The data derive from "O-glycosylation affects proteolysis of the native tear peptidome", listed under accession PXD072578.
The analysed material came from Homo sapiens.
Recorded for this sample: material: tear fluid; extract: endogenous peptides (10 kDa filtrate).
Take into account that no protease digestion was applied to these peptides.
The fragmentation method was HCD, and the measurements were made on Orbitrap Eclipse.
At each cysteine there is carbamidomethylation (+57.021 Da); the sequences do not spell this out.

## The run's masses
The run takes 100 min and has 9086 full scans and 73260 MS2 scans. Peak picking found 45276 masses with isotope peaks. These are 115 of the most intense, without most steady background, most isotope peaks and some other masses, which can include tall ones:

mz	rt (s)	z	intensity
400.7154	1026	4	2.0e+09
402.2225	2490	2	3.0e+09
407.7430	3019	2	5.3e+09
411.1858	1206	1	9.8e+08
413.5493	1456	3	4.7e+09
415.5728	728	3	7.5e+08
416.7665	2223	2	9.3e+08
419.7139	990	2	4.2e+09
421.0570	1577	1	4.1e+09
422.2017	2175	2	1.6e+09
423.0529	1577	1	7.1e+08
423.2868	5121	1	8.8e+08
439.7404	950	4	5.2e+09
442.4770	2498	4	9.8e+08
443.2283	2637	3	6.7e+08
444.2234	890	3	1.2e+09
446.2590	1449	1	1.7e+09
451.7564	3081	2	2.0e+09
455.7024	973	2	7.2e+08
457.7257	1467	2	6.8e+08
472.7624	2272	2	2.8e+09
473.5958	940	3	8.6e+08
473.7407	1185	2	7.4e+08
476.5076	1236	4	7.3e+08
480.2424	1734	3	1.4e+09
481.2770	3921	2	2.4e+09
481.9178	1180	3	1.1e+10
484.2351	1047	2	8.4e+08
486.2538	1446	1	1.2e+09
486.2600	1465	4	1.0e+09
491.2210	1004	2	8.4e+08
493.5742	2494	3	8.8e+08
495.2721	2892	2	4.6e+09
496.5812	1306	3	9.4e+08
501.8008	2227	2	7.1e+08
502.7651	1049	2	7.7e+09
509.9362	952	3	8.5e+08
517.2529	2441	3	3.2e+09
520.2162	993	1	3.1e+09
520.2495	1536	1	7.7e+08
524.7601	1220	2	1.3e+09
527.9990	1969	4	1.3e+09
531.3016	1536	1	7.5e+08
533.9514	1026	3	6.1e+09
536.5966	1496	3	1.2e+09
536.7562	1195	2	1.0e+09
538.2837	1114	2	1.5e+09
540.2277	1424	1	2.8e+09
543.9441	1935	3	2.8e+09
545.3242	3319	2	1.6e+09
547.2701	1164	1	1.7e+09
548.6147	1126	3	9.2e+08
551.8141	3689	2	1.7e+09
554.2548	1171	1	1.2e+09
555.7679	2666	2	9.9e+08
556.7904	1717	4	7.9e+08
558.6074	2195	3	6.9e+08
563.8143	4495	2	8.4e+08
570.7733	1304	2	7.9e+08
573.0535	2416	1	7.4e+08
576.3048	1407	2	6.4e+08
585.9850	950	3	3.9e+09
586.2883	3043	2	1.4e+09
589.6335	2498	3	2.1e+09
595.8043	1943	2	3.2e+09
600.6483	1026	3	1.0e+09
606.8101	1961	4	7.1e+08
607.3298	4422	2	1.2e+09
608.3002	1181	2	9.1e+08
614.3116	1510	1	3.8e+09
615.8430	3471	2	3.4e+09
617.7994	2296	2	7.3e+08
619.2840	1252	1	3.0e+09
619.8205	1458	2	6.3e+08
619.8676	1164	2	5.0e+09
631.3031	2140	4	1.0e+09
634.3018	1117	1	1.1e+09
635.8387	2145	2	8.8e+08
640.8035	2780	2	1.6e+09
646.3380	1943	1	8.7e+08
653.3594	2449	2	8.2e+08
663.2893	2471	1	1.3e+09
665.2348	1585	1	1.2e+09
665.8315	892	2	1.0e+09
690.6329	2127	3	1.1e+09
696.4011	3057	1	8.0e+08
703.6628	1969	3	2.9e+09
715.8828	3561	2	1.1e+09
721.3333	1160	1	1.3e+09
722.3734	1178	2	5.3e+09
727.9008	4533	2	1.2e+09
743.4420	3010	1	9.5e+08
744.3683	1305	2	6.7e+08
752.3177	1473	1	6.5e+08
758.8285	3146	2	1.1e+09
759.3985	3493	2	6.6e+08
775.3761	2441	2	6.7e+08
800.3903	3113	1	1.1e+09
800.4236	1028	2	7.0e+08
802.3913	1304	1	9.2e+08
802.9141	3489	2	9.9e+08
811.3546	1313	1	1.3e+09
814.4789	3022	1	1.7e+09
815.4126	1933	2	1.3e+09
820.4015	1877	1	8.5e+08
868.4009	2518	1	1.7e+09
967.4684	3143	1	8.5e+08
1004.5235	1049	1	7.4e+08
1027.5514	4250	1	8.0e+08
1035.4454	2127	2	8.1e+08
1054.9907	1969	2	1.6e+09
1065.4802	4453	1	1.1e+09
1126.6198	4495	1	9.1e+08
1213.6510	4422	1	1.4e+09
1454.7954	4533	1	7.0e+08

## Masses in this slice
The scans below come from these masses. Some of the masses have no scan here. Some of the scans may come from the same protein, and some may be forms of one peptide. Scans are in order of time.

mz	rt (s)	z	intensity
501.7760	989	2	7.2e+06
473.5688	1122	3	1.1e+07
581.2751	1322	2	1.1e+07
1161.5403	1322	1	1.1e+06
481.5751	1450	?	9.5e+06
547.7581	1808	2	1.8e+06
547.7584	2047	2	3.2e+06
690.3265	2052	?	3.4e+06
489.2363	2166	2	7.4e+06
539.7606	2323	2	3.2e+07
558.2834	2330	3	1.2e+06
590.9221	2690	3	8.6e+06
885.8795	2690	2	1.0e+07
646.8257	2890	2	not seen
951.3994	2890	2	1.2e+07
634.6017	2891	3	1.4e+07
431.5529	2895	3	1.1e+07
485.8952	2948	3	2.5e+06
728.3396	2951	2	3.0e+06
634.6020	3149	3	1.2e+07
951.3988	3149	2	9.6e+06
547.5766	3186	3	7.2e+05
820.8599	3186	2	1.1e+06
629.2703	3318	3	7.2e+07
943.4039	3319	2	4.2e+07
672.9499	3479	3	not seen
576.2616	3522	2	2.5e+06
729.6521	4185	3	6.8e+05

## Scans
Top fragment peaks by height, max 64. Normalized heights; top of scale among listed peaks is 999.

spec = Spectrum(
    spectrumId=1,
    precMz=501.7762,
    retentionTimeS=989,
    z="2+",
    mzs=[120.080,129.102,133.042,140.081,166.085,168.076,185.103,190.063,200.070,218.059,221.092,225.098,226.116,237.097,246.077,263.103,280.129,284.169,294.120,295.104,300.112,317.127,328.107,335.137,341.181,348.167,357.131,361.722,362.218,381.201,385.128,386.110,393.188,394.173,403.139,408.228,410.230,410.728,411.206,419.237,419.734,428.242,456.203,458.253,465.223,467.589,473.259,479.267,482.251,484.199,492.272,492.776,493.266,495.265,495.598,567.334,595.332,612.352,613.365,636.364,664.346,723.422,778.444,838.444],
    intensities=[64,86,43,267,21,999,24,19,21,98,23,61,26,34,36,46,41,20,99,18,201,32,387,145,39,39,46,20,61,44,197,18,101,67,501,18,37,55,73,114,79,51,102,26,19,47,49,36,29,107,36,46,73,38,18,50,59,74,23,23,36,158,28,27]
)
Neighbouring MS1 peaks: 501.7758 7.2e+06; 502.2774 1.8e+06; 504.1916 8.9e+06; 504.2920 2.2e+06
Call: SHRTLKNF, 0.99
Ion assignments: {"166.085": "y1 +F", "280.129": "y2 +N", "408.228": "y3 +K", "778.444": "y6 +RTL", "458.253": "y7^2 +H", "225.098": "b2 +SH", "381.201": "b3 +R", "482.251": "b4 +T", "595.332": "b5 +L", "723.422": "b6 +K", "362.218": "b6^2", "419.237": "b7^2 +N", "263.103": "y2-17", "465.223": "b4-17", "410.230": "b7-18^2", "410.728": "b7-17^2", "567.334": "a5", "492.776": "precursor-18^2", "493.266": "precursor-17^2", "120.080": "imm(F)"}

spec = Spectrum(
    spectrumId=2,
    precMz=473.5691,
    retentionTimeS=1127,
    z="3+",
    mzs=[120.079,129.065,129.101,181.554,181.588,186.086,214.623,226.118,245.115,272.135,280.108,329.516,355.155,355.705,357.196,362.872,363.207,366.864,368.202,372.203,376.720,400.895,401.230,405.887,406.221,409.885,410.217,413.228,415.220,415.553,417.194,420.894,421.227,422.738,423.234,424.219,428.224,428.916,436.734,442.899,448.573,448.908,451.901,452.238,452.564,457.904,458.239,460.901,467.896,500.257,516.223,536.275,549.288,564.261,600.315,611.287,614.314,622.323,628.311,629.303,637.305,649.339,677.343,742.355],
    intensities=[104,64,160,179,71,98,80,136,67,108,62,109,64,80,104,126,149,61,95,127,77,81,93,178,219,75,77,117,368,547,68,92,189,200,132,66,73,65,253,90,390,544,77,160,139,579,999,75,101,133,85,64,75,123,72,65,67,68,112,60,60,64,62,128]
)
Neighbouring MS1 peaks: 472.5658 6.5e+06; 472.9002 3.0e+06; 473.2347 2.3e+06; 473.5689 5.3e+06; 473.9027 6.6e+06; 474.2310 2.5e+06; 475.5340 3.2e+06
Call: KQCFLNQSHRT, 0.90
Ion assignments: {"413.228": "y3 +HRT", "500.257": "y4 +S", "628.311": "y5 +Q", "742.355": "y6 +N", "428.224": "y7^2 +L", "417.194": "b3 +KQC", "564.261": "b4 +F", "677.343": "b5 +L", "611.287": "y5-17", "120.079": "b2-18^2", "467.896": "precursor-17^3"}

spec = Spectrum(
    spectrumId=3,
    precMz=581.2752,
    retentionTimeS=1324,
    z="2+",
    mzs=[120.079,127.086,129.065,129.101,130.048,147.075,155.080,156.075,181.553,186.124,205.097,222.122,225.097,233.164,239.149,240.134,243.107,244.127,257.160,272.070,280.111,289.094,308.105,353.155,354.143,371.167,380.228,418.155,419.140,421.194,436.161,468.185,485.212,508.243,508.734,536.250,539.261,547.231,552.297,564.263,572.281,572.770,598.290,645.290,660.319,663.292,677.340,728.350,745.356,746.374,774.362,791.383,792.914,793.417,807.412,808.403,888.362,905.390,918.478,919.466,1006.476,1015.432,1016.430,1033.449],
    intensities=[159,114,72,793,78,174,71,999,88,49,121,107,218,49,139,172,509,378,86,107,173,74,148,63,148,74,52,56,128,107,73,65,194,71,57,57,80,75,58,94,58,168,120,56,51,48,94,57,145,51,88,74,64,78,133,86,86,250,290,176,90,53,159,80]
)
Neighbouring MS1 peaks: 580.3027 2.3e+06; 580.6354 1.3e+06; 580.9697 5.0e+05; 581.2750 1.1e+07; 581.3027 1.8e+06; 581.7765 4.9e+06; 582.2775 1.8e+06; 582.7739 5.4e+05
Relative to scan 2, this peptide measures about 257.15 Da lighter. The peaks in common include that scan's b4 and b5. Shifted by that mass: that scan's y3 to 156.075 (y1 here), y4 to 243.107 (y2 here), y5 to 371.167 (y3 here), y6 to 485.212 (y4 here).
Call: KQCFLNQSH, 0.99
Ion assignments: {"156.075": "y1 +H", "243.107": "y2 +S", "371.167": "y3 +Q", "485.212": "y4 +N", "598.290": "y5 +L", "745.356": "y6 +F", "905.390": "y7 +C", "1033.449": "y8 +Q", "257.160": "b2 +KQ", "564.263": "b4 +CF", "677.340": "b5 +L", "791.383": "b6 +N", "1006.476": "b8 +QS", "225.097": "y2-18", "353.155": "y3-18", "354.143": "y3-17", "468.185": "y4-17", "888.362": "y7-17", "1015.432": "y8-18", "1016.430": "y8-17", "239.149": "b2-18", "240.134": "b2-17", "547.231": "b4-17", "660.319": "b5-17", "774.362": "b6-17", "572.770": "precursor-17^2", "280.111": "internal CF-28", "289.094": "internal QC", "308.105": "internal CF", "436.161": "internal QCF", "120.079": "imm(F)"}

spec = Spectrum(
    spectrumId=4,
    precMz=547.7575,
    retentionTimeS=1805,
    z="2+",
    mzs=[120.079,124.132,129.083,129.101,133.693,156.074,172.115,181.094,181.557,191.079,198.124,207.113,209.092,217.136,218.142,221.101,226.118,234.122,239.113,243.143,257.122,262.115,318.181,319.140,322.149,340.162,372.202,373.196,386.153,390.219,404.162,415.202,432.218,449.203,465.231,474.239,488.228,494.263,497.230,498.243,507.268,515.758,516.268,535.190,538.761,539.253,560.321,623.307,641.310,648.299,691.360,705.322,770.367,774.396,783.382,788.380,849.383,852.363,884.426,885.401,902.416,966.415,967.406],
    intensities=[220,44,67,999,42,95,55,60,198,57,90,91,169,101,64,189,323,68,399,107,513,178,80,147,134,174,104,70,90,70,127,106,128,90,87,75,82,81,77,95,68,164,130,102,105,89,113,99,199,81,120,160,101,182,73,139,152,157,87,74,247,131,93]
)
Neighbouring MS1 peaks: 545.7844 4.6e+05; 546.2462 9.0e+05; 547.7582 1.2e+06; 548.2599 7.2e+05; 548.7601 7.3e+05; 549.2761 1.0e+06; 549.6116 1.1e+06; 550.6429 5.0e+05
Call: KNFGLMM[Oxidation]HT, 0.95
Ion assignments: {"257.122": "y2 +HT", "404.162": "y3 +M[Oxidation]", "535.190": "y4 +M", "852.363": "y7 +FGL", "966.415": "y8 +N", "243.143": "b2 +KN", "390.219": "b3 +F", "560.321": "b5 +GL", "691.360": "b6 +M", "488.228": "b8^2 +M[Oxidation]H", "239.113": "y2-18", "340.162": "y3-64", "386.153": "y3-18", "641.310": "y6-64", "902.416": "y8-64", "226.118": "b2-17", "372.202": "b3-18", "774.396": "b7-64", "515.758": "precursor-64^2", "538.761": "precursor-18^2", "539.253": "precursor-17^2", "318.181": "internal FGL", "319.140": "internal NFG", "120.079": "imm(F)"}

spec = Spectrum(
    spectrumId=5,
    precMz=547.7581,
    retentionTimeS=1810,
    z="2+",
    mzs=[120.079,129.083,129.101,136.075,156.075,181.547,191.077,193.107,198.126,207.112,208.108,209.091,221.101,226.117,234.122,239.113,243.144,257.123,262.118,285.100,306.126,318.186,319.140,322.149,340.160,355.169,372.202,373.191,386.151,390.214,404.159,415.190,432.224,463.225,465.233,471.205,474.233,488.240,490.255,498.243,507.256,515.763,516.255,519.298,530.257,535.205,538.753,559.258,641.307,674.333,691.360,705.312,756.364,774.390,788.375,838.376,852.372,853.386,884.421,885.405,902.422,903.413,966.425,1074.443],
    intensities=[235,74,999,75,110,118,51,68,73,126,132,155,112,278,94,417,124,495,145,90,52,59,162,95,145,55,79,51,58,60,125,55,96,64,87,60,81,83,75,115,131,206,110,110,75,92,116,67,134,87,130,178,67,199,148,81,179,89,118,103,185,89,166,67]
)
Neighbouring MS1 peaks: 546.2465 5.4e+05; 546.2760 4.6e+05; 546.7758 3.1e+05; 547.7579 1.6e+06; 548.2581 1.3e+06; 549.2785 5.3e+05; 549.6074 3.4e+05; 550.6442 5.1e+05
The same precursor as scan 4 and at about the same time. Recurring here: scan 4's b2, b3, b6, b8^2, y2, y3, y7 and y8.
Call: KNFGLMM[Oxidation]HT, 0.99
Ion assignments: {"257.123": "y2 +HT", "404.159": "y3 +M[Oxidation]", "535.205": "y4 +M", "705.312": "y6 +GL", "852.372": "y7 +F", "966.425": "y8 +N", "243.144": "b2 +KN", "390.214": "b3 +F", "691.360": "b6 +GLM", "488.240": "b8^2 +M[Oxidation]H", "239.113": "y2-18", "340.160": "y3-64", "386.151": "y3-18", "471.205": "y4-64", "641.307": "y6-64", "788.375": "y7-64", "902.422": "y8-64", "226.117": "b2-17", "372.202": "b3-18", "373.191": "b3-17", "674.333": "b6-17", "515.763": "precursor-64^2", "538.753": "precursor-18^2", "319.140": "internal NFG", "432.224": "internal NFGL", "120.079": "imm(F)"}

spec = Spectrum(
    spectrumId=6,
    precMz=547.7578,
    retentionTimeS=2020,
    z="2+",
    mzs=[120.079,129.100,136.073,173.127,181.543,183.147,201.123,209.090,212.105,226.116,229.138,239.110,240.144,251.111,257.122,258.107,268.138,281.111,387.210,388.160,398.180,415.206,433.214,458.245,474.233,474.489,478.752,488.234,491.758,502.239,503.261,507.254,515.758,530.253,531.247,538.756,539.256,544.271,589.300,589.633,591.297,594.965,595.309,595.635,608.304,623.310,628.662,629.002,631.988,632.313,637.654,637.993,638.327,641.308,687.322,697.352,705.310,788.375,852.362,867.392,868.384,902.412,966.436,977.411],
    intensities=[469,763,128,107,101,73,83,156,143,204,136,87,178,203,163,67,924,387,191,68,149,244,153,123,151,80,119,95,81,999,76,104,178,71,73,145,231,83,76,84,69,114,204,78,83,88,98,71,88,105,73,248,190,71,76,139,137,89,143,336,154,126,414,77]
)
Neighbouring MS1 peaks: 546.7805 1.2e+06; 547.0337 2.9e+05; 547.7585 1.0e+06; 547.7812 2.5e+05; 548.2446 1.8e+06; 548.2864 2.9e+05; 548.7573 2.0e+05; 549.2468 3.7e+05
Same precursor as scan 4, but 4 min later. A modification may sit on another residue here, which would move the fragments between the two sites. Recurring here: that scan's b8^2, y2, y7 and y8.
Call: KNFGLM[Oxidation]MHT, 0.85; KNFGLMM[Oxidation]HT, 0.15
Ion assignments under the best match: {"257.122": "y2 +HT", "388.160": "y3 +M", "705.310": "y6 +GLM[Oxidation]", "852.362": "y7 +F", "966.436": "y8 +N", "488.234": "b8^2", "239.110": "y2-18", "641.308": "y6-64", "788.375": "y7-64", "902.412": "y8-64", "226.116": "b2-17", "515.758": "precursor-64^2", "538.756": "precursor-18^2", "539.256": "precursor-17^2", "120.079": "imm(F)"}

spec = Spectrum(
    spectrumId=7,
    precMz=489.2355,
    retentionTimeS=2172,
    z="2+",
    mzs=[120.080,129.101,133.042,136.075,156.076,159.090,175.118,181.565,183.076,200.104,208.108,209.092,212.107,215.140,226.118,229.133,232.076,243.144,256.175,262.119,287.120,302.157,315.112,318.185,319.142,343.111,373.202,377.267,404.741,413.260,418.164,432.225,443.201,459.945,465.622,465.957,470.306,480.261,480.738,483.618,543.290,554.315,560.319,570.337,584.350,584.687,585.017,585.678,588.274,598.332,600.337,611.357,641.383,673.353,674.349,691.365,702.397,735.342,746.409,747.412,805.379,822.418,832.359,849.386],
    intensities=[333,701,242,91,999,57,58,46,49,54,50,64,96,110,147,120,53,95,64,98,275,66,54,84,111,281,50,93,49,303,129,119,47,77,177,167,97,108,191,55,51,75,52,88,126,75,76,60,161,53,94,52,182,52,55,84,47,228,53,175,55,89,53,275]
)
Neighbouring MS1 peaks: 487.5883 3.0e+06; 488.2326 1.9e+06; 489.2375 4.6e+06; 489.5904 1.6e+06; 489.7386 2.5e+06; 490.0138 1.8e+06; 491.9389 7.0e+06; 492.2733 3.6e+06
Compared with scan 4, the neutral mass is about 117.04 Da lighter. The peaks in common include scan 4's b2, b5 and b6. Moved by the same mass: that scan's y3 to 287.120 (y2 here), y8 to 849.386 (y7 here).
Call: KNFGLMMH, 0.98
Ion assignments: {"156.076": "y1 +H", "287.120": "y2 +M", "418.164": "y3 +M", "588.274": "y5 +GL", "735.342": "y6 +F", "849.386": "y7 +N", "243.144": "b2 +KN", "560.319": "b5 +FGL", "691.365": "b6 +M", "822.418": "b7 +M", "832.359": "y7-17", "226.118": "b2-17", "543.290": "b5-17", "673.353": "b6-18", "674.349": "b6-17", "805.379": "b7-17", "480.738": "precursor-17^2", "302.157": "internal GLM", "318.185": "internal FGL", "319.142": "internal NFG", "432.225": "internal NFGL", "120.080": "imm(F)"}

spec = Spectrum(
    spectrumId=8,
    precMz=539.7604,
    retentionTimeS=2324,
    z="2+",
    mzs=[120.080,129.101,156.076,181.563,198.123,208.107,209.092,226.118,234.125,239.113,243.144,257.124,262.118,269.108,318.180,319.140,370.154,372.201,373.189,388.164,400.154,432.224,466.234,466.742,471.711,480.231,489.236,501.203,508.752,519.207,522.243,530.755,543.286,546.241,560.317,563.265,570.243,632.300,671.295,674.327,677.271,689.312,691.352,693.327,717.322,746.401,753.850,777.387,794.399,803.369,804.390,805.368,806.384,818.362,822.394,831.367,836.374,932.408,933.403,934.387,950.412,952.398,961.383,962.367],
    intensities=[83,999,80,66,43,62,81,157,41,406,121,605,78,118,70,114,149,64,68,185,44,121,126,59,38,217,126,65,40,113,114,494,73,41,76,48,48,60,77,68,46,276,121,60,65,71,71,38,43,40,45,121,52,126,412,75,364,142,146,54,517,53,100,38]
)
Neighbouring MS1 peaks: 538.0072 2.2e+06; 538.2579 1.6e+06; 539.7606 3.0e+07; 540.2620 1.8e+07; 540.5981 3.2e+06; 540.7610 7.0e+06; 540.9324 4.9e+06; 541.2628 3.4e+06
Compared with scan 4, the neutral mass is about 15.99 Da lighter. The peaks in common include that scan's b2, b5, b6 and y2. Shifted by that mass, divided by the ion's charge: that scan's b8^2 to 480.231, y3 to 388.164, y4 to 519.207, y7 to 836.374, y8 to 950.412.
Call: KNFGLMMHT, 0.99
Ion assignments: {"257.124": "y2 +HT", "388.164": "y3 +M", "519.207": "y4 +M", "689.312": "y6 +GL", "836.374": "y7 +F", "950.412": "y8 +N", "243.144": "b2 +KN", "560.317": "b5 +FGL", "691.352": "b6 +M", "822.394": "b7 +M", "480.231": "b8^2 +H", "239.113": "y2-18", "370.154": "y3-18", "671.295": "y6-18", "818.362": "y7-18", "932.408": "y8-18", "933.403": "y8-17", "226.118": "b2-17", "372.201": "b3-18", "373.189": "b3-17", "543.286": "b5-17", "674.327": "b6-17", "804.390": "b7-18", "805.368": "b7-17", "471.711": "b8-17^2", "794.399": "a7", "530.755": "precursor-18^2", "234.125": "internal NF-28", "262.118": "internal NF", "269.108": "internal MH", "318.180": "internal FGL", "319.140": "internal NFG", "432.224": "internal NFGL", "120.080": "imm(F)"}

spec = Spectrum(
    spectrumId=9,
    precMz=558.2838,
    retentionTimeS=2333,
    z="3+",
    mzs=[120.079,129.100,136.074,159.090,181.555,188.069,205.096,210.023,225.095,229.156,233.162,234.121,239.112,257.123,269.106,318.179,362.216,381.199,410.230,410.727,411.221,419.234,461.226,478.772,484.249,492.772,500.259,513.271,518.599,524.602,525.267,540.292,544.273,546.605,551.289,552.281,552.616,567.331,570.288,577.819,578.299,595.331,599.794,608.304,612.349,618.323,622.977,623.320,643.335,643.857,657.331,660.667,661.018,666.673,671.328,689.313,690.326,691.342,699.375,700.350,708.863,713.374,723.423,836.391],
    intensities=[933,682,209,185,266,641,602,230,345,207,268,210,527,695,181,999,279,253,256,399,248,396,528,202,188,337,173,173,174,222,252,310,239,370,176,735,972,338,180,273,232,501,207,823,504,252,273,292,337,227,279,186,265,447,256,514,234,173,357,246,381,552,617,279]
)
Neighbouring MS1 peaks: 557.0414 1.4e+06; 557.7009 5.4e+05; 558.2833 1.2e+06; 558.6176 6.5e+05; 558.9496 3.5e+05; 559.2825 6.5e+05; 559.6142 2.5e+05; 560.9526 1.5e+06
Relative to scan 8, the neutral mass is about 594.32 Da heavier. The peaks in common include scan 8's y2, y6 and y7.
Call: SHRTLKNFGLMMHT, 0.99
Ion assignments: {"257.123": "y2 +HT", "689.313": "y6", "836.391": "y7 +F", "225.095": "b2 +SH", "381.199": "b3 +R", "595.331": "b5 +TL", "723.423": "b6 +K", "362.216": "b6^2", "419.234": "b7^2 +N", "492.772": "b8^2 +F", "577.819": "b10^2 +GL", "643.335": "b11^2 +M", "708.863": "b12^2 +M", "239.112": "y2-18", "578.299": "b5-17", "410.230": "b7-18^2", "410.727": "b7-17^2", "700.350": "b12-17^2", "567.331": "a5", "552.281": "precursor-18^3", "552.616": "precursor-17^3", "205.096": "internal FG", "269.106": "internal MH", "318.179": "internal FGL", "120.079": "imm(F)"}

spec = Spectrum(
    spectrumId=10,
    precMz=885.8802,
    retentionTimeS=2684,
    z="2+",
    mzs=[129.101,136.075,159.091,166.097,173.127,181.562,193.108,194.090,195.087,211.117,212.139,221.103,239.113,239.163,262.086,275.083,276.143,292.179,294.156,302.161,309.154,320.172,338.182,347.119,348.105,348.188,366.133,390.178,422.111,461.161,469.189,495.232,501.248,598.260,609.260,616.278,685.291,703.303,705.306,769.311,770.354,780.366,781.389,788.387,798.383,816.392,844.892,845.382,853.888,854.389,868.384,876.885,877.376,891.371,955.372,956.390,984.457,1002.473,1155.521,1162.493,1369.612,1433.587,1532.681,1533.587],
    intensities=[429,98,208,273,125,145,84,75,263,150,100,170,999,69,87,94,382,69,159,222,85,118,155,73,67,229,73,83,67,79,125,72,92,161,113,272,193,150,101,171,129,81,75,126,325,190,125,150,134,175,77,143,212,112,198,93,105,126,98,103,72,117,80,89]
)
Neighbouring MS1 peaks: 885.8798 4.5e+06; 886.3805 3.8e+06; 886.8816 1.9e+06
Call: HTVYDSIWCNM[Oxidation]KSN, 0.99
Ion assignments: {"348.188": "y3 +KSN", "495.232": "y4 +M[Oxidation]", "609.260": "y5 +N", "769.311": "y6 +C", "955.372": "y7 +W", "1433.587": "y11", "1532.681": "y12 +V", "239.113": "b2 +HT", "338.182": "b3 +V", "501.248": "b4 +Y", "616.278": "b5 +D", "703.303": "b6 +S", "816.392": "b7 +I", "1002.473": "b8 +W", "1162.493": "b9 +C", "705.306": "y6-64", "469.189": "y7-18^2", "221.103": "b2-18", "320.172": "b3-18", "598.260": "b5-18", "685.291": "b6-18", "798.383": "b7-18", "984.457": "b8-18", "211.117": "a2", "853.888": "precursor-64^2", "876.885": "precursor-18^2", "877.376": "precursor-17^2", "262.086": "internal NM[Oxidation]", "275.083": "internal CN", "347.119": "internal WC", "366.133": "internal YDS", "461.161": "internal WCN", "136.075": "imm(Y)", "159.091": "imm(W)", "854.389": "precursor-64^2 M+1"}

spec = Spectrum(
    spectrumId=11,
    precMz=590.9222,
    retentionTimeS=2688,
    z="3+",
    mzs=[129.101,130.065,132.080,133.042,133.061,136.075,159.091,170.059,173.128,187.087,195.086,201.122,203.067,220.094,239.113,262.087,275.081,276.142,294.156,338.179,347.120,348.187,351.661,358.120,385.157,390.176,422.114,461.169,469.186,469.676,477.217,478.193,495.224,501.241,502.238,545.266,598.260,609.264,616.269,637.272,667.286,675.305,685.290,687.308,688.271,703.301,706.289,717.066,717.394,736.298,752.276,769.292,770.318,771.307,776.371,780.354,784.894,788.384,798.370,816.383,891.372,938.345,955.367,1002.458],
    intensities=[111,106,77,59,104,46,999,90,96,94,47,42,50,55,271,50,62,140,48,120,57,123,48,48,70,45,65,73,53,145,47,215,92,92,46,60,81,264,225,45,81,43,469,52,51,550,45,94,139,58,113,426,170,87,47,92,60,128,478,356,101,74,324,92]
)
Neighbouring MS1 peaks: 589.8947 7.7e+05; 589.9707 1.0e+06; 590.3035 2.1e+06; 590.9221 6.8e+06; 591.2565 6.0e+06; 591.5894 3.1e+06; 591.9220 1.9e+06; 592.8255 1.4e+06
Same neutral mass as scan 10, at another charge and at about the same time. The peaks in common include that scan's b5, b6, b7, b8, y3, y4, y5 and y7.
Call: HTVYDSIWCNM[Oxidation]KSN, 0.99
Ion assignments: {"133.061": "y1 +N", "220.094": "y2 +S", "348.187": "y3 +K", "495.224": "y4 +M[Oxidation]", "609.264": "y5 +N", "769.292": "y6 +C", "385.157": "y6^2", "955.367": "y7 +W", "478.193": "y7^2", "239.113": "b2 +HT", "338.179": "b3 +V", "501.241": "b4 +Y", "616.269": "b5 +D", "703.301": "b6 +S", "816.383": "b7 +I", "1002.458": "b8 +W", "203.067": "y2-17", "477.217": "y4-18", "545.266": "y5-64", "752.276": "y6-17", "891.372": "y7-64", "938.345": "y7-17", "469.186": "y7-18^2", "469.676": "y7-17^2", "598.260": "b5-18", "685.290": "b6-18", "798.370": "b7-18", "675.305": "a6", "173.128": "internal TV-28", "201.122": "internal TV", "275.081": "internal CN", "390.176": "internal NM[Oxidation]K", "422.114": "internal CNM[Oxidation]", "133.042": "imm(C(cam))", "136.075": "imm(Y)", "159.091": "imm(W)"}

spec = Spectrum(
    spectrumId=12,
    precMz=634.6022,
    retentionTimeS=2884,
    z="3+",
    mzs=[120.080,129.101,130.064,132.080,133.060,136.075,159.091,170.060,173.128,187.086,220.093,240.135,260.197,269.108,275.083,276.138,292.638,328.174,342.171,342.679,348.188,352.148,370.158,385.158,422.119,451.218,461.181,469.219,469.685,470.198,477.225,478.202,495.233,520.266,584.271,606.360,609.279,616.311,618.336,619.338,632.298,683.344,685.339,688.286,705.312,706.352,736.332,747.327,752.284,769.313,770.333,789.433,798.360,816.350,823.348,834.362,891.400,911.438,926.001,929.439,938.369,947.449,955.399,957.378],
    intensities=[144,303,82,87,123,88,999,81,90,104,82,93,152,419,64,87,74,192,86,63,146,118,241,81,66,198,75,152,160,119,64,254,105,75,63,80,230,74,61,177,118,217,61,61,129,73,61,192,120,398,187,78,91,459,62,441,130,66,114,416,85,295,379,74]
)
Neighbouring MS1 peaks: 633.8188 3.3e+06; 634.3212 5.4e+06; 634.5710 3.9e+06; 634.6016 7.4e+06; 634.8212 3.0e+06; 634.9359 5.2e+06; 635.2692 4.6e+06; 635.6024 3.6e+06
Against scan 10, the neutral mass is about 131.04 Da heavier. Shared peaks include that scan's y3 and y4. Moved by the same mass: scan 10's b2 to 370.158 (b3 here), b3 to 469.219 (b4 here), b4 to 632.298 (b5 here), b5 to 747.327 (b6 here), b7 to 947.449 (b8 here).
Call: MHTVYDSIWCNM[Oxidation]KSN, 0.99
Ion assignments: {"133.060": "y1 +N", "220.093": "y2 +S", "348.188": "y3 +K", "495.233": "y4 +M[Oxidation]", "609.279": "y5 +N", "385.158": "y6^2 +C", "955.399": "y7 +W", "269.108": "b2 +MH", "370.158": "b3 +T", "469.219": "b4 +V", "632.298": "b5 +Y", "747.327": "b6 +D", "834.362": "b7 +S", "947.449": "b8 +I", "478.202": "y4-17", "752.284": "y6-17", "938.369": "y7-17", "469.685": "y7-17^2", "352.148": "b3-18", "451.218": "b4-18", "816.350": "b7-18", "929.439": "b8-18", "769.313": "b12-17^2", "275.083": "internal CN", "276.138": "internal M[Oxidation]K", "422.119": "internal CNM[Oxidation]", "136.075": "imm(Y)", "159.091": "imm(W)"}

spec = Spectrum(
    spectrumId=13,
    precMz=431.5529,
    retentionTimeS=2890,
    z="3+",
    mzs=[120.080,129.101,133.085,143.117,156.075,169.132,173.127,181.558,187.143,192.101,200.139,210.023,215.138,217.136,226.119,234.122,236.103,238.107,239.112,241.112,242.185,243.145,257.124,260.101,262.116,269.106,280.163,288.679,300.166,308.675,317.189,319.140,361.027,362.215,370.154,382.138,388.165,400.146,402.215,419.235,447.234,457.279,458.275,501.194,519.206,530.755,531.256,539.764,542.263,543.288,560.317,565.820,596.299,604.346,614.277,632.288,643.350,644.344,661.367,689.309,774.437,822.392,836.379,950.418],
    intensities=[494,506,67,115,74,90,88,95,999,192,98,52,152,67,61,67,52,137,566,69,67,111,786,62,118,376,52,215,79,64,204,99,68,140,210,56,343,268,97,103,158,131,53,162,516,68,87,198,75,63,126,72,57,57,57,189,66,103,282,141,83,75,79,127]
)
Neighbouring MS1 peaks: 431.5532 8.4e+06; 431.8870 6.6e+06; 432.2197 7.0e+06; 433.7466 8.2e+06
Against scan 8, this peptide measures about 214.13 Da heavier. Shared peaks include scan 8's y2, y3, y4, y6, y7 and y8. Moved by the same mass: scan 8's b2 to 457.279 (b4 here), b5 to 774.437 (b7 here).
Call: TLKNFGLMMHT, 0.99
Ion assignments: {"257.124": "y2 +HT", "388.165": "y3 +M", "519.206": "y4 +M", "260.101": "y4^2", "632.288": "y5 +L", "689.309": "y6 +G", "836.379": "y7 +F", "950.418": "y8 +N", "539.764": "y9^2 +K", "596.299": "y10^2 +L", "215.138": "b2 +TL", "457.279": "b4 +KN", "604.346": "b5 +F", "661.367": "b6 +G", "774.437": "b7 +L", "239.112": "y2-18", "370.154": "y3-18", "501.194": "y4-18", "614.277": "y5-18", "530.755": "y9-18^2", "531.256": "y9-17^2", "643.350": "b6-18", "644.344": "b6-17", "187.143": "a2", "234.122": "internal NF-28", "241.112": "internal MH-28", "242.185": "internal LK", "243.145": "internal KN", "262.116": "internal NF", "269.106": "internal MH", "319.140": "internal NFG", "400.146": "internal MMH", "447.234": "internal KNFG", "120.080": "imm(F)"}

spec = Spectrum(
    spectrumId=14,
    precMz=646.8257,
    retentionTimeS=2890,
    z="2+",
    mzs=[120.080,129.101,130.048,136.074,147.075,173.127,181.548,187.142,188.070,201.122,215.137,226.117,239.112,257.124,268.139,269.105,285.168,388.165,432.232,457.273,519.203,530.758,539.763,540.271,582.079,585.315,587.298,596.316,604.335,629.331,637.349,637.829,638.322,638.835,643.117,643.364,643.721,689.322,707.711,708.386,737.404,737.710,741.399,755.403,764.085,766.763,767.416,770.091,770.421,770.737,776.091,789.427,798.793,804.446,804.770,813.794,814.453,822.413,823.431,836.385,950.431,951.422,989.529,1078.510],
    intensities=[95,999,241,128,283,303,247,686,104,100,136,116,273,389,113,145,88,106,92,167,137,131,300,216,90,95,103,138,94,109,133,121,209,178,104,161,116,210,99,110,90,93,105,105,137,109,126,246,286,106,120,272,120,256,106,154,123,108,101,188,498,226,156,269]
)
Same neutral mass as scan 13, at another charge and at about the same time. The peaks in common include that scan's b5, y2, y3, y4, y6, y7, y8 and y9^2.
Call: TLKNFGLMMHT, 0.99
Ion assignments: {"257.124": "y2 +HT", "388.165": "y3 +M", "519.203": "y4 +M", "689.322": "y6 +GL", "836.385": "y7 +F", "950.431": "y8 +N", "1078.510": "y9 +K", "539.763": "y9^2", "215.137": "b2 +TL", "457.273": "b4 +KN", "604.335": "b5 +F", "587.298": "b10^2", "239.112": "y2-18", "530.758": "y9-18^2", "643.364": "b6-18", "187.142": "a2", "637.829": "precursor-18^2", "638.322": "precursor-17^2", "120.080": "imm(F)"}

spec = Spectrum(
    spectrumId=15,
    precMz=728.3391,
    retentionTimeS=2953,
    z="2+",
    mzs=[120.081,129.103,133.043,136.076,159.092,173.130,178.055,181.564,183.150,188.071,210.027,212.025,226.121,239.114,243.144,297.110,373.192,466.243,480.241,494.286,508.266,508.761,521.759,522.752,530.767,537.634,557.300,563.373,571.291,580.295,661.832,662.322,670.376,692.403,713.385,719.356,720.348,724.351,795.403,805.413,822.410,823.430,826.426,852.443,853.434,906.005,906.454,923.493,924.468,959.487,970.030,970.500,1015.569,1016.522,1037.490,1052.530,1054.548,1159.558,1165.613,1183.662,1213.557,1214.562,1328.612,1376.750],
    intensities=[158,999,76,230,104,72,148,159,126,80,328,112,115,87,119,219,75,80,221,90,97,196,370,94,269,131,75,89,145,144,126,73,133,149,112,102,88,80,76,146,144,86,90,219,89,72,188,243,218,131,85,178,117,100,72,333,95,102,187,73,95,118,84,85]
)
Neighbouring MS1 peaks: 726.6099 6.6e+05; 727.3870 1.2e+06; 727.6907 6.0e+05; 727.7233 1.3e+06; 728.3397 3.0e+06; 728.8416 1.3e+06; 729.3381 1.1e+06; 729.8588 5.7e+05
Against scan 8, the neutral mass is about 377.16 Da heavier. Recurring here: that scan's b2, b7 and b8^2. Moved by the same mass: scan 8's y7 to 1213.557 (y10 here).
Call: KNFGLMMHTVYD, 0.99
Ion assignments: {"297.110": "y2 +YD", "1213.557": "y10", "243.144": "b2 +KN", "822.410": "b7", "959.487": "b8 +H", "480.241": "b8^2", "530.767": "b9^2 +T", "1159.558": "b10 +V", "580.295": "b10^2", "661.832": "b11^2 +Y", "226.121": "b2-17", "373.192": "b3-17", "521.759": "b9-18^2", "571.291": "b10-18^2", "719.356": "precursor-18^2", "120.081": "imm(F)", "136.076": "imm(Y)", "1214.562": "y10 M+1"}
Probably co-isolated: LKKCSTSPLLEACEFLRK (3+, m/z 727.39): y4 563.373, y7 923.493, b9 1015.569, y8 1052.530, y9 1165.613

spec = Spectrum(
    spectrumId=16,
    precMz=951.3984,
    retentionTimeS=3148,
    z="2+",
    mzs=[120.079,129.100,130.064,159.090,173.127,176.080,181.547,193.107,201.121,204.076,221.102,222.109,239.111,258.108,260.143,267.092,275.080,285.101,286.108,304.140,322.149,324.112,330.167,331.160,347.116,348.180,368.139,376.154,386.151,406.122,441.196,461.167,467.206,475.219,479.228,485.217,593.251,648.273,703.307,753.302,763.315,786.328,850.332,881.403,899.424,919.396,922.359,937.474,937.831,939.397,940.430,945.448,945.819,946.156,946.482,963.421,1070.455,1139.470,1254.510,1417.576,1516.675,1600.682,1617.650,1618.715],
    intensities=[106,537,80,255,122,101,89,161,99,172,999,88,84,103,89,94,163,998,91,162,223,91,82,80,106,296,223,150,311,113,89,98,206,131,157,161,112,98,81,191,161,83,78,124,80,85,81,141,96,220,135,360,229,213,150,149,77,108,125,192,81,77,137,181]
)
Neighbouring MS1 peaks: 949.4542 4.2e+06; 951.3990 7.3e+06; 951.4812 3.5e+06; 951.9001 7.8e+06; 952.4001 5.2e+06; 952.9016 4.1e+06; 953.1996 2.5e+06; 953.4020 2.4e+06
Call: M[Oxidation]HTVYDSIWCNMKSN, 0.98
Ion assignments: {"479.228": "y4", "753.302": "y6 +CN", "939.397": "y7 +W", "1254.510": "y10 +DSI", "1417.576": "y11 +Y", "1516.675": "y12 +V", "285.101": "b2 +M[Oxidation]H", "386.151": "b3 +T", "485.217": "b4 +V", "648.273": "b5 +Y", "763.315": "b6 +D", "850.332": "b7 +S", "963.421": "b8 +I", "331.160": "y3-17", "922.359": "y7-17", "1600.682": "y13-17", "221.102": "b2-64", "267.092": "b2-18", "322.149": "b3-64", "368.139": "b3-18", "467.206": "b4-18", "899.424": "b8-64", "1618.715": "b13-64", "919.396": "precursor-64^2", "406.122": "internal CNM", "159.090": "imm(W)"}

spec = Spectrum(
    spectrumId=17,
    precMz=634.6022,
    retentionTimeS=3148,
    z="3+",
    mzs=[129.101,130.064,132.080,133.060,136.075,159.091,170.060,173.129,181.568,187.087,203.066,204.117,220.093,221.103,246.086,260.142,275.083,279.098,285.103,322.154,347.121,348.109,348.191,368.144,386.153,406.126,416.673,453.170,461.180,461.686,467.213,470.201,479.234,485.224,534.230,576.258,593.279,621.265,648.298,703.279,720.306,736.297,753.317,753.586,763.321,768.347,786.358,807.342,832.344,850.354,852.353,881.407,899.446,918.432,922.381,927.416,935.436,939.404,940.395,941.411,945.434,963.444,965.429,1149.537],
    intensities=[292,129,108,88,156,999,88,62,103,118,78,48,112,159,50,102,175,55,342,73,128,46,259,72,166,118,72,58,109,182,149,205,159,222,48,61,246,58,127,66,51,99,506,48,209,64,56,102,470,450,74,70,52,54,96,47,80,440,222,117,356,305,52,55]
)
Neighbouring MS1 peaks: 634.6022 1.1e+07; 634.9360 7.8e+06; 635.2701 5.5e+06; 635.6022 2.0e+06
The same precursor as scan 12, but 4 min later. A modification may sit on another residue here, which would move the fragments between the two sites. Recurring here: that scan's y1, y2 and y3.
Call: M[Oxidation]HTVYDSIWCNMKSN, 0.99
Ion assignments: {"133.060": "y1 +N", "220.093": "y2 +S", "348.191": "y3 +K", "479.234": "y4 +M", "593.279": "y5 +N", "753.317": "y6 +C", "939.404": "y7 +W", "470.201": "y7^2", "285.103": "b2 +M[Oxidation]H", "386.153": "b3 +T", "485.224": "b4 +V", "648.298": "b5 +Y", "763.321": "b6 +D", "850.354": "b7 +S", "963.444": "b8 +I", "1149.537": "b9 +W", "203.066": "y2-17", "576.258": "y5-17", "736.297": "y6-17", "922.381": "y7-17", "461.686": "y7-17^2", "322.154": "b3-64", "368.144": "b3-18", "467.213": "b4-18", "832.344": "b7-18", "416.673": "b7-18^2", "945.434": "b8-18", "935.436": "a8", "275.083": "internal CN", "347.121": "internal WC", "406.126": "internal CNM", "136.075": "imm(Y)", "159.091": "imm(W)"}

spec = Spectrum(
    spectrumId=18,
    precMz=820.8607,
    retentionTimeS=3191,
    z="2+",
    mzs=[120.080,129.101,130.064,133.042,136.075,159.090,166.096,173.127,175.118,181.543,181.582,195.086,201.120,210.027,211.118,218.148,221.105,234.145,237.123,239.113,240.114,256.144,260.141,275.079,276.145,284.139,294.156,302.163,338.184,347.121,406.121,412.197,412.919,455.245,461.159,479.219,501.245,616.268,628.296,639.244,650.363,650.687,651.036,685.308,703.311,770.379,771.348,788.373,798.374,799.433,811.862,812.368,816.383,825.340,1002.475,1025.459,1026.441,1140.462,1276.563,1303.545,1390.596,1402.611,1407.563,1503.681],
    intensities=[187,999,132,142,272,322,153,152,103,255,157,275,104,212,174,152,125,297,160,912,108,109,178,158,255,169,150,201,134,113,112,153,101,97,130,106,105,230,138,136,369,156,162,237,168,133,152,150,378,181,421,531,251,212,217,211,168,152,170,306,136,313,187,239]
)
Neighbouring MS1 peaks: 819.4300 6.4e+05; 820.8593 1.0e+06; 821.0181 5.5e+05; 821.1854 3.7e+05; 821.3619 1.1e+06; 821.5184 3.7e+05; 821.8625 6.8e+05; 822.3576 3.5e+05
Against scan 11, the neutral mass is about 130.04 Da lighter. Shared peaks include scan 11's b2, b3, b4, b5, b6, b7 and b8. Shifted by that mass: scan 11's y5 to 479.219 (y4 here), y7 to 825.340 (y6 here).
Call: HTVYDSIWCNMKS, 0.99
Ion assignments: {"234.145": "y2 +KS", "479.219": "y4 +NM", "825.340": "y6 +WC", "1025.459": "y8 +SI", "1140.462": "y9 +D", "1303.545": "y10 +Y", "1402.611": "y11 +V", "1503.681": "y12 +T", "239.113": "b2 +HT", "338.184": "b3 +V", "501.245": "b4 +Y", "616.268": "b5 +D", "703.311": "b6 +S", "816.383": "b7 +I", "1002.475": "b8 +W", "1276.563": "b10 +CN", "1407.563": "b11 +M", "221.105": "b2-18", "798.374": "b7-18", "211.118": "a2", "811.862": "precursor-18^2", "260.141": "internal MK", "275.079": "internal CN", "406.121": "internal CNM", "461.159": "internal WCN", "133.042": "imm(C(cam))", "136.075": "imm(Y)", "159.090": "imm(W)", "240.114": "b2 M+1", "812.368": "precursor-18^2 M+1"}

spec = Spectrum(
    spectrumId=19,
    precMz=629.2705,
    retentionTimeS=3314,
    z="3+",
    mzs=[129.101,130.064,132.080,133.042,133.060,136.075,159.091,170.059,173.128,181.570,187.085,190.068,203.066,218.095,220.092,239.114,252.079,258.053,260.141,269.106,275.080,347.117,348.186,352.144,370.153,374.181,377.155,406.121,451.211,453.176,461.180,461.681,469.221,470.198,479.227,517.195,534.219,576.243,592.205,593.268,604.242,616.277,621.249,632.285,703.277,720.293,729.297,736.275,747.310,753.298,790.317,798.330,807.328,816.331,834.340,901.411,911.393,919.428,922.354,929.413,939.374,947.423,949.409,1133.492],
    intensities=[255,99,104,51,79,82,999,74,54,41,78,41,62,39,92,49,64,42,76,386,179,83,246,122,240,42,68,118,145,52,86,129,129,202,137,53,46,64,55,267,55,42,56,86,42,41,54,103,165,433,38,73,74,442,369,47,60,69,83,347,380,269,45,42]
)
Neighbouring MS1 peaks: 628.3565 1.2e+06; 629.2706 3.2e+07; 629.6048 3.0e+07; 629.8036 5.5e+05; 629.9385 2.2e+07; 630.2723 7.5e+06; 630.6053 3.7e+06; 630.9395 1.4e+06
Against scan 16, the neutral mass is about 15.99 Da lighter. The peaks in common include scan 16's y4 and y6. Shifted by that mass: scan 16's b2 to 269.106, b3 to 370.153, b4 to 469.221, b5 to 632.285, b6 to 747.310.
Call: MHTVYDSIWCNMKSN, 0.99
Ion assignments: {"133.060": "y1 +N", "220.092": "y2 +S", "348.186": "y3 +K", "479.227": "y4 +M", "593.268": "y5 +N", "753.298": "y6 +C", "377.155": "y6^2", "939.374": "y7 +W", "470.198": "y7^2", "269.106": "b2 +MH", "370.153": "b3 +T", "469.221": "b4 +V", "632.285": "b5 +Y", "747.310": "b6 +D", "834.340": "b7 +S", "947.423": "b8 +I", "1133.492": "b9 +W", "203.066": "y2-17", "576.243": "y5-17", "736.275": "y6-17", "922.354": "y7-17", "461.681": "y7-17^2", "352.144": "b3-18", "451.211": "b4-18", "729.297": "b6-18", "816.331": "b7-18", "929.413": "b8-18", "919.428": "a8", "239.114": "internal HT", "260.141": "internal MK", "275.080": "internal CN", "347.117": "internal WC", "374.181": "internal NMK", "406.121": "internal CNM", "133.042": "imm(C(cam))", "136.075": "imm(Y)", "159.091": "imm(W)"}

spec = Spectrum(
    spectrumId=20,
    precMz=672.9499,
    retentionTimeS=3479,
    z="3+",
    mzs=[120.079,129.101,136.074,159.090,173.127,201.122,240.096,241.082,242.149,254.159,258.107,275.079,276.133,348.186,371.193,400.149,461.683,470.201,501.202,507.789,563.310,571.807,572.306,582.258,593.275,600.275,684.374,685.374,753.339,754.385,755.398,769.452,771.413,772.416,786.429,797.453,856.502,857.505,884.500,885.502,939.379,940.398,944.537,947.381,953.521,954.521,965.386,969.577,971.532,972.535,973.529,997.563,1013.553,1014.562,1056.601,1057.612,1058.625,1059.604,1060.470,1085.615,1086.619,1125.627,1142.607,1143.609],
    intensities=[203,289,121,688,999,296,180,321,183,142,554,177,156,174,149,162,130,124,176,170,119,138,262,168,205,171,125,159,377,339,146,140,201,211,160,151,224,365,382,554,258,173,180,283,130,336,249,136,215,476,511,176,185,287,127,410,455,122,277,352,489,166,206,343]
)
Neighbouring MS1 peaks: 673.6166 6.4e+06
Compared with scan 19, the neutral mass is about 131.04 Da heavier. Shared peaks include that scan's y3, y5, y7 and y7^2. Moved by the same mass: scan 19's b2 to 400.149 (b3 here), b3 to 501.202 (b4 here), b7 to 965.386 (b8 here).
Call: MMHTVYDSIWCNMKSN, 0.90
Ion assignments: {"348.186": "y3 +KSN", "593.275": "y5 +NM", "939.379": "y7 +WC", "470.201": "y7^2", "400.149": "b3 +MMH", "501.202": "b4 +T", "600.275": "b5 +V", "965.386": "b8 +YDS", "461.683": "y7-17^2", "582.258": "b5-18", "947.381": "b8-18", "1060.470": "b9-18", "136.074": "imm(Y)", "159.090": "imm(W)"}

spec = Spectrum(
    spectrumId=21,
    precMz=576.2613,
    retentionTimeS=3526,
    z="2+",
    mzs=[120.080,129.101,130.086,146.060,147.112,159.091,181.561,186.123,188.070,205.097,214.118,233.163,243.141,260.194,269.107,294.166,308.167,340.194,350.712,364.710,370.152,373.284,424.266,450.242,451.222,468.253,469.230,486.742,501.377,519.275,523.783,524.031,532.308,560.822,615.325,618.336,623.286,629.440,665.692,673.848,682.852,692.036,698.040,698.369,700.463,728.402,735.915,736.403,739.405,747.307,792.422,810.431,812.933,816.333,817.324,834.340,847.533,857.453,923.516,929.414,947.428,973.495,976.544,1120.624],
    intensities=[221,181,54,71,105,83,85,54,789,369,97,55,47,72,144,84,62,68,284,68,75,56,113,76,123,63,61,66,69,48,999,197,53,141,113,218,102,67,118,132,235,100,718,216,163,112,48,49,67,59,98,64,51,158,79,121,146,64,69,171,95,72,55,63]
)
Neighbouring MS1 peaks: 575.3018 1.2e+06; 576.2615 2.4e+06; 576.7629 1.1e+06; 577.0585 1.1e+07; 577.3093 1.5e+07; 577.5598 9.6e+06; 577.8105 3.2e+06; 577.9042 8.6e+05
Relative to scan 19, this peptide measures about 734.28 Da lighter. Recurring here: scan 19's b2, b3, b6, b7 and b8. Moved by the same mass: that scan's y7 to 205.097 (y1 here).
Call: MHTVYDSIW, 0.90
Ion assignments: {"205.097": "y1 +W", "269.107": "b2 +MH", "370.152": "b3 +T", "747.307": "b6 +VYD", "834.340": "b7 +S", "947.428": "b8 +I", "816.333": "b7-18", "929.414": "b8-18", "159.091": "imm(W)"}

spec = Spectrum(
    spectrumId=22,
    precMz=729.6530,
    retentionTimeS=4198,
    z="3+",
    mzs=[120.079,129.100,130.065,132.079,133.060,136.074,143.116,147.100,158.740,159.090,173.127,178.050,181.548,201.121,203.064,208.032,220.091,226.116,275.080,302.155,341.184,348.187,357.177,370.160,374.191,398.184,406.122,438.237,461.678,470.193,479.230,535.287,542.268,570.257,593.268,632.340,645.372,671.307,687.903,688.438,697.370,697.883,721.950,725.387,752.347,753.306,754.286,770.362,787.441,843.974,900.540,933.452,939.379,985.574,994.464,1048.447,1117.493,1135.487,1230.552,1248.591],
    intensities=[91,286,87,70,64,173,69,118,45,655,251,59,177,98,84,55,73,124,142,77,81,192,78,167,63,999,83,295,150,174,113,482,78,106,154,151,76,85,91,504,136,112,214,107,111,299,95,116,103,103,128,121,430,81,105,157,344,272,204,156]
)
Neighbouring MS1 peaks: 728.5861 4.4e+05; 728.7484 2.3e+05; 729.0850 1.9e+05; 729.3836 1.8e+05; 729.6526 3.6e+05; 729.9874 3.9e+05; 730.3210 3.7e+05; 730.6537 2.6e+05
Compared with scan 20, this peptide measures about 170.11 Da heavier. Recurring here: scan 20's y3, y5, y7 and y7^2. Moved by the same mass: scan 20's b3 to 570.257 (b5 here), b4 to 671.307 (b6 here), b8 to 1135.487 (b10 here).
Call: GLMMHTVYDSIWCNMKSN, 0.99
Ion assignments: {"133.060": "y1 +N", "220.091": "y2 +S", "348.187": "y3 +K", "479.230": "y4 +M", "593.268": "y5 +N", "753.306": "y6 +C", "939.379": "y7 +W", "470.193": "y7^2", "302.155": "b3 +GLM", "570.257": "b5 +MH", "671.307": "b6 +T", "770.362": "b7 +V", "1048.447": "b9 +YD", "1135.487": "b10 +S", "1248.591": "b11 +I", "203.064": "y2-17", "461.678": "y7-17^2", "752.347": "b7-18", "1117.493": "b10-18", "1230.552": "b11-18", "143.116": "a2", "173.127": "internal TV-28", "201.121": "internal TV", "275.080": "internal CN", "406.122": "internal CNM", "136.074": "imm(Y)", "159.090": "imm(W)"}

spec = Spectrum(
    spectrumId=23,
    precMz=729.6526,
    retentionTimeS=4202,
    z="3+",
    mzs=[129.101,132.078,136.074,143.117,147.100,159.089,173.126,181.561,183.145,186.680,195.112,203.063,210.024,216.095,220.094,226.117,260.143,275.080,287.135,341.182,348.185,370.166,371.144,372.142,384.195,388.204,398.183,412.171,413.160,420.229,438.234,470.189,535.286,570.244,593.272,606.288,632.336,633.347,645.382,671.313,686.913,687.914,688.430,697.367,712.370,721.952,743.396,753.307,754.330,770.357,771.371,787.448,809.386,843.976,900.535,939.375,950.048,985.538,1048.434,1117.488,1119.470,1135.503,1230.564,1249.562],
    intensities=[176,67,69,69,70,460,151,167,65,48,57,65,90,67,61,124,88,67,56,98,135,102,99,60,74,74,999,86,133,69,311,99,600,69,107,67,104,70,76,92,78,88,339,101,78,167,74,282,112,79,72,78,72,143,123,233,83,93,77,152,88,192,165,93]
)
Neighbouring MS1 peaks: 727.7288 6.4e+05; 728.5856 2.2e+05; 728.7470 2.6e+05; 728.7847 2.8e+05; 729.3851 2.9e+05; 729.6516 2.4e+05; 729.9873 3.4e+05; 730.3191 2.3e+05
The same precursor as scan 22 and at about the same time. The peaks in common include that scan's b7, b10, y2, y3, y5, y6, y7 and y7^2.
Call: GLMMHTVYDSIWCNMKSN, 0.99
Ion assignments: {"220.094": "y2 +SN", "348.185": "y3 +K", "593.272": "y5 +NM", "753.307": "y6 +C", "939.375": "y7 +W", "470.189": "y7^2", "570.244": "b5", "671.313": "b6 +T", "770.357": "b7 +V", "1135.503": "b10 +YDS", "203.063": "y2-17", "1117.488": "b10-18", "1230.564": "b11-18", "143.117": "a2", "136.074": "imm(Y)", "159.089": "imm(W)"}

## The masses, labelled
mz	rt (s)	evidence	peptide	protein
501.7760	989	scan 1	SHRTLKNF	SCGB2A1
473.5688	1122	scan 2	KQCFLNQSHRT	SCGB2A1
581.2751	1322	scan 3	KQCFLNQSH	SCGB2A1
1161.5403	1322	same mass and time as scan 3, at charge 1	KQCFLNQSH	SCGB2A1
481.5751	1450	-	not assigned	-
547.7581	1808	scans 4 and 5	KNFGLMM[Oxidation]HT	SCGB2A1
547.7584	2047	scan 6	KNFGLM[Oxidation]MHT (site uncertain)	SCGB2A1
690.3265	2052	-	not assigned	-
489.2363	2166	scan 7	KNFGLMMH	SCGB2A1
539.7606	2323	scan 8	KNFGLMMHT	SCGB2A1
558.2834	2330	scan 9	SHRTLKNFGLMMHT	SCGB2A1
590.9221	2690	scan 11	HTVYDSIWCNM[Oxidation]KSN	SCGB2A1
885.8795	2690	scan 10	HTVYDSIWCNM[Oxidation]KSN	SCGB2A1
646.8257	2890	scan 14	TLKNFGLMMHT	SCGB2A1
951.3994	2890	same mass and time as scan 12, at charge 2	MHTVYDSIWCNM[Oxidation]KSN	SCGB2A1
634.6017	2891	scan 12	MHTVYDSIWCNM[Oxidation]KSN	SCGB2A1
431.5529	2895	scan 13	TLKNFGLMMHT	SCGB2A1
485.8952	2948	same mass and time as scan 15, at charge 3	KNFGLMMHTVYD	SCGB2A1
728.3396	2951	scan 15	KNFGLMMHTVYD	SCGB2A1
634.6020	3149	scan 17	M[Oxidation]HTVYDSIWCNMKSN	SCGB2A1
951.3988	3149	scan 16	M[Oxidation]HTVYDSIWCNMKSN	SCGB2A1
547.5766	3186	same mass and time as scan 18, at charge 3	HTVYDSIWCNMKS	SCGB2A1
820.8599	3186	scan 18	HTVYDSIWCNMKS	SCGB2A1
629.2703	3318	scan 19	MHTVYDSIWCNMKSN	SCGB2A1
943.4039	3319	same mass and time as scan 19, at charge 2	MHTVYDSIWCNMKSN	SCGB2A1
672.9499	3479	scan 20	MMHTVYDSIWCNMKSN	SCGB2A1
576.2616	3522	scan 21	MHTVYDSIW	SCGB2A1
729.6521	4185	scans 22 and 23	GLMMHTVYDSIWCNMKSN	SCGB2A1

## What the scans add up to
- Scans 1, 2, 3, 4, 5, 6, 7, 8, 9, 10, 11, 12, 13, 14, 15, 16, 17, 18, 19, 20, 21, 22 and 23: 14 peptides of Mammaglobin-B (SCGB2A1, O75556). These scans cover residues 63-95 of its 95 residues.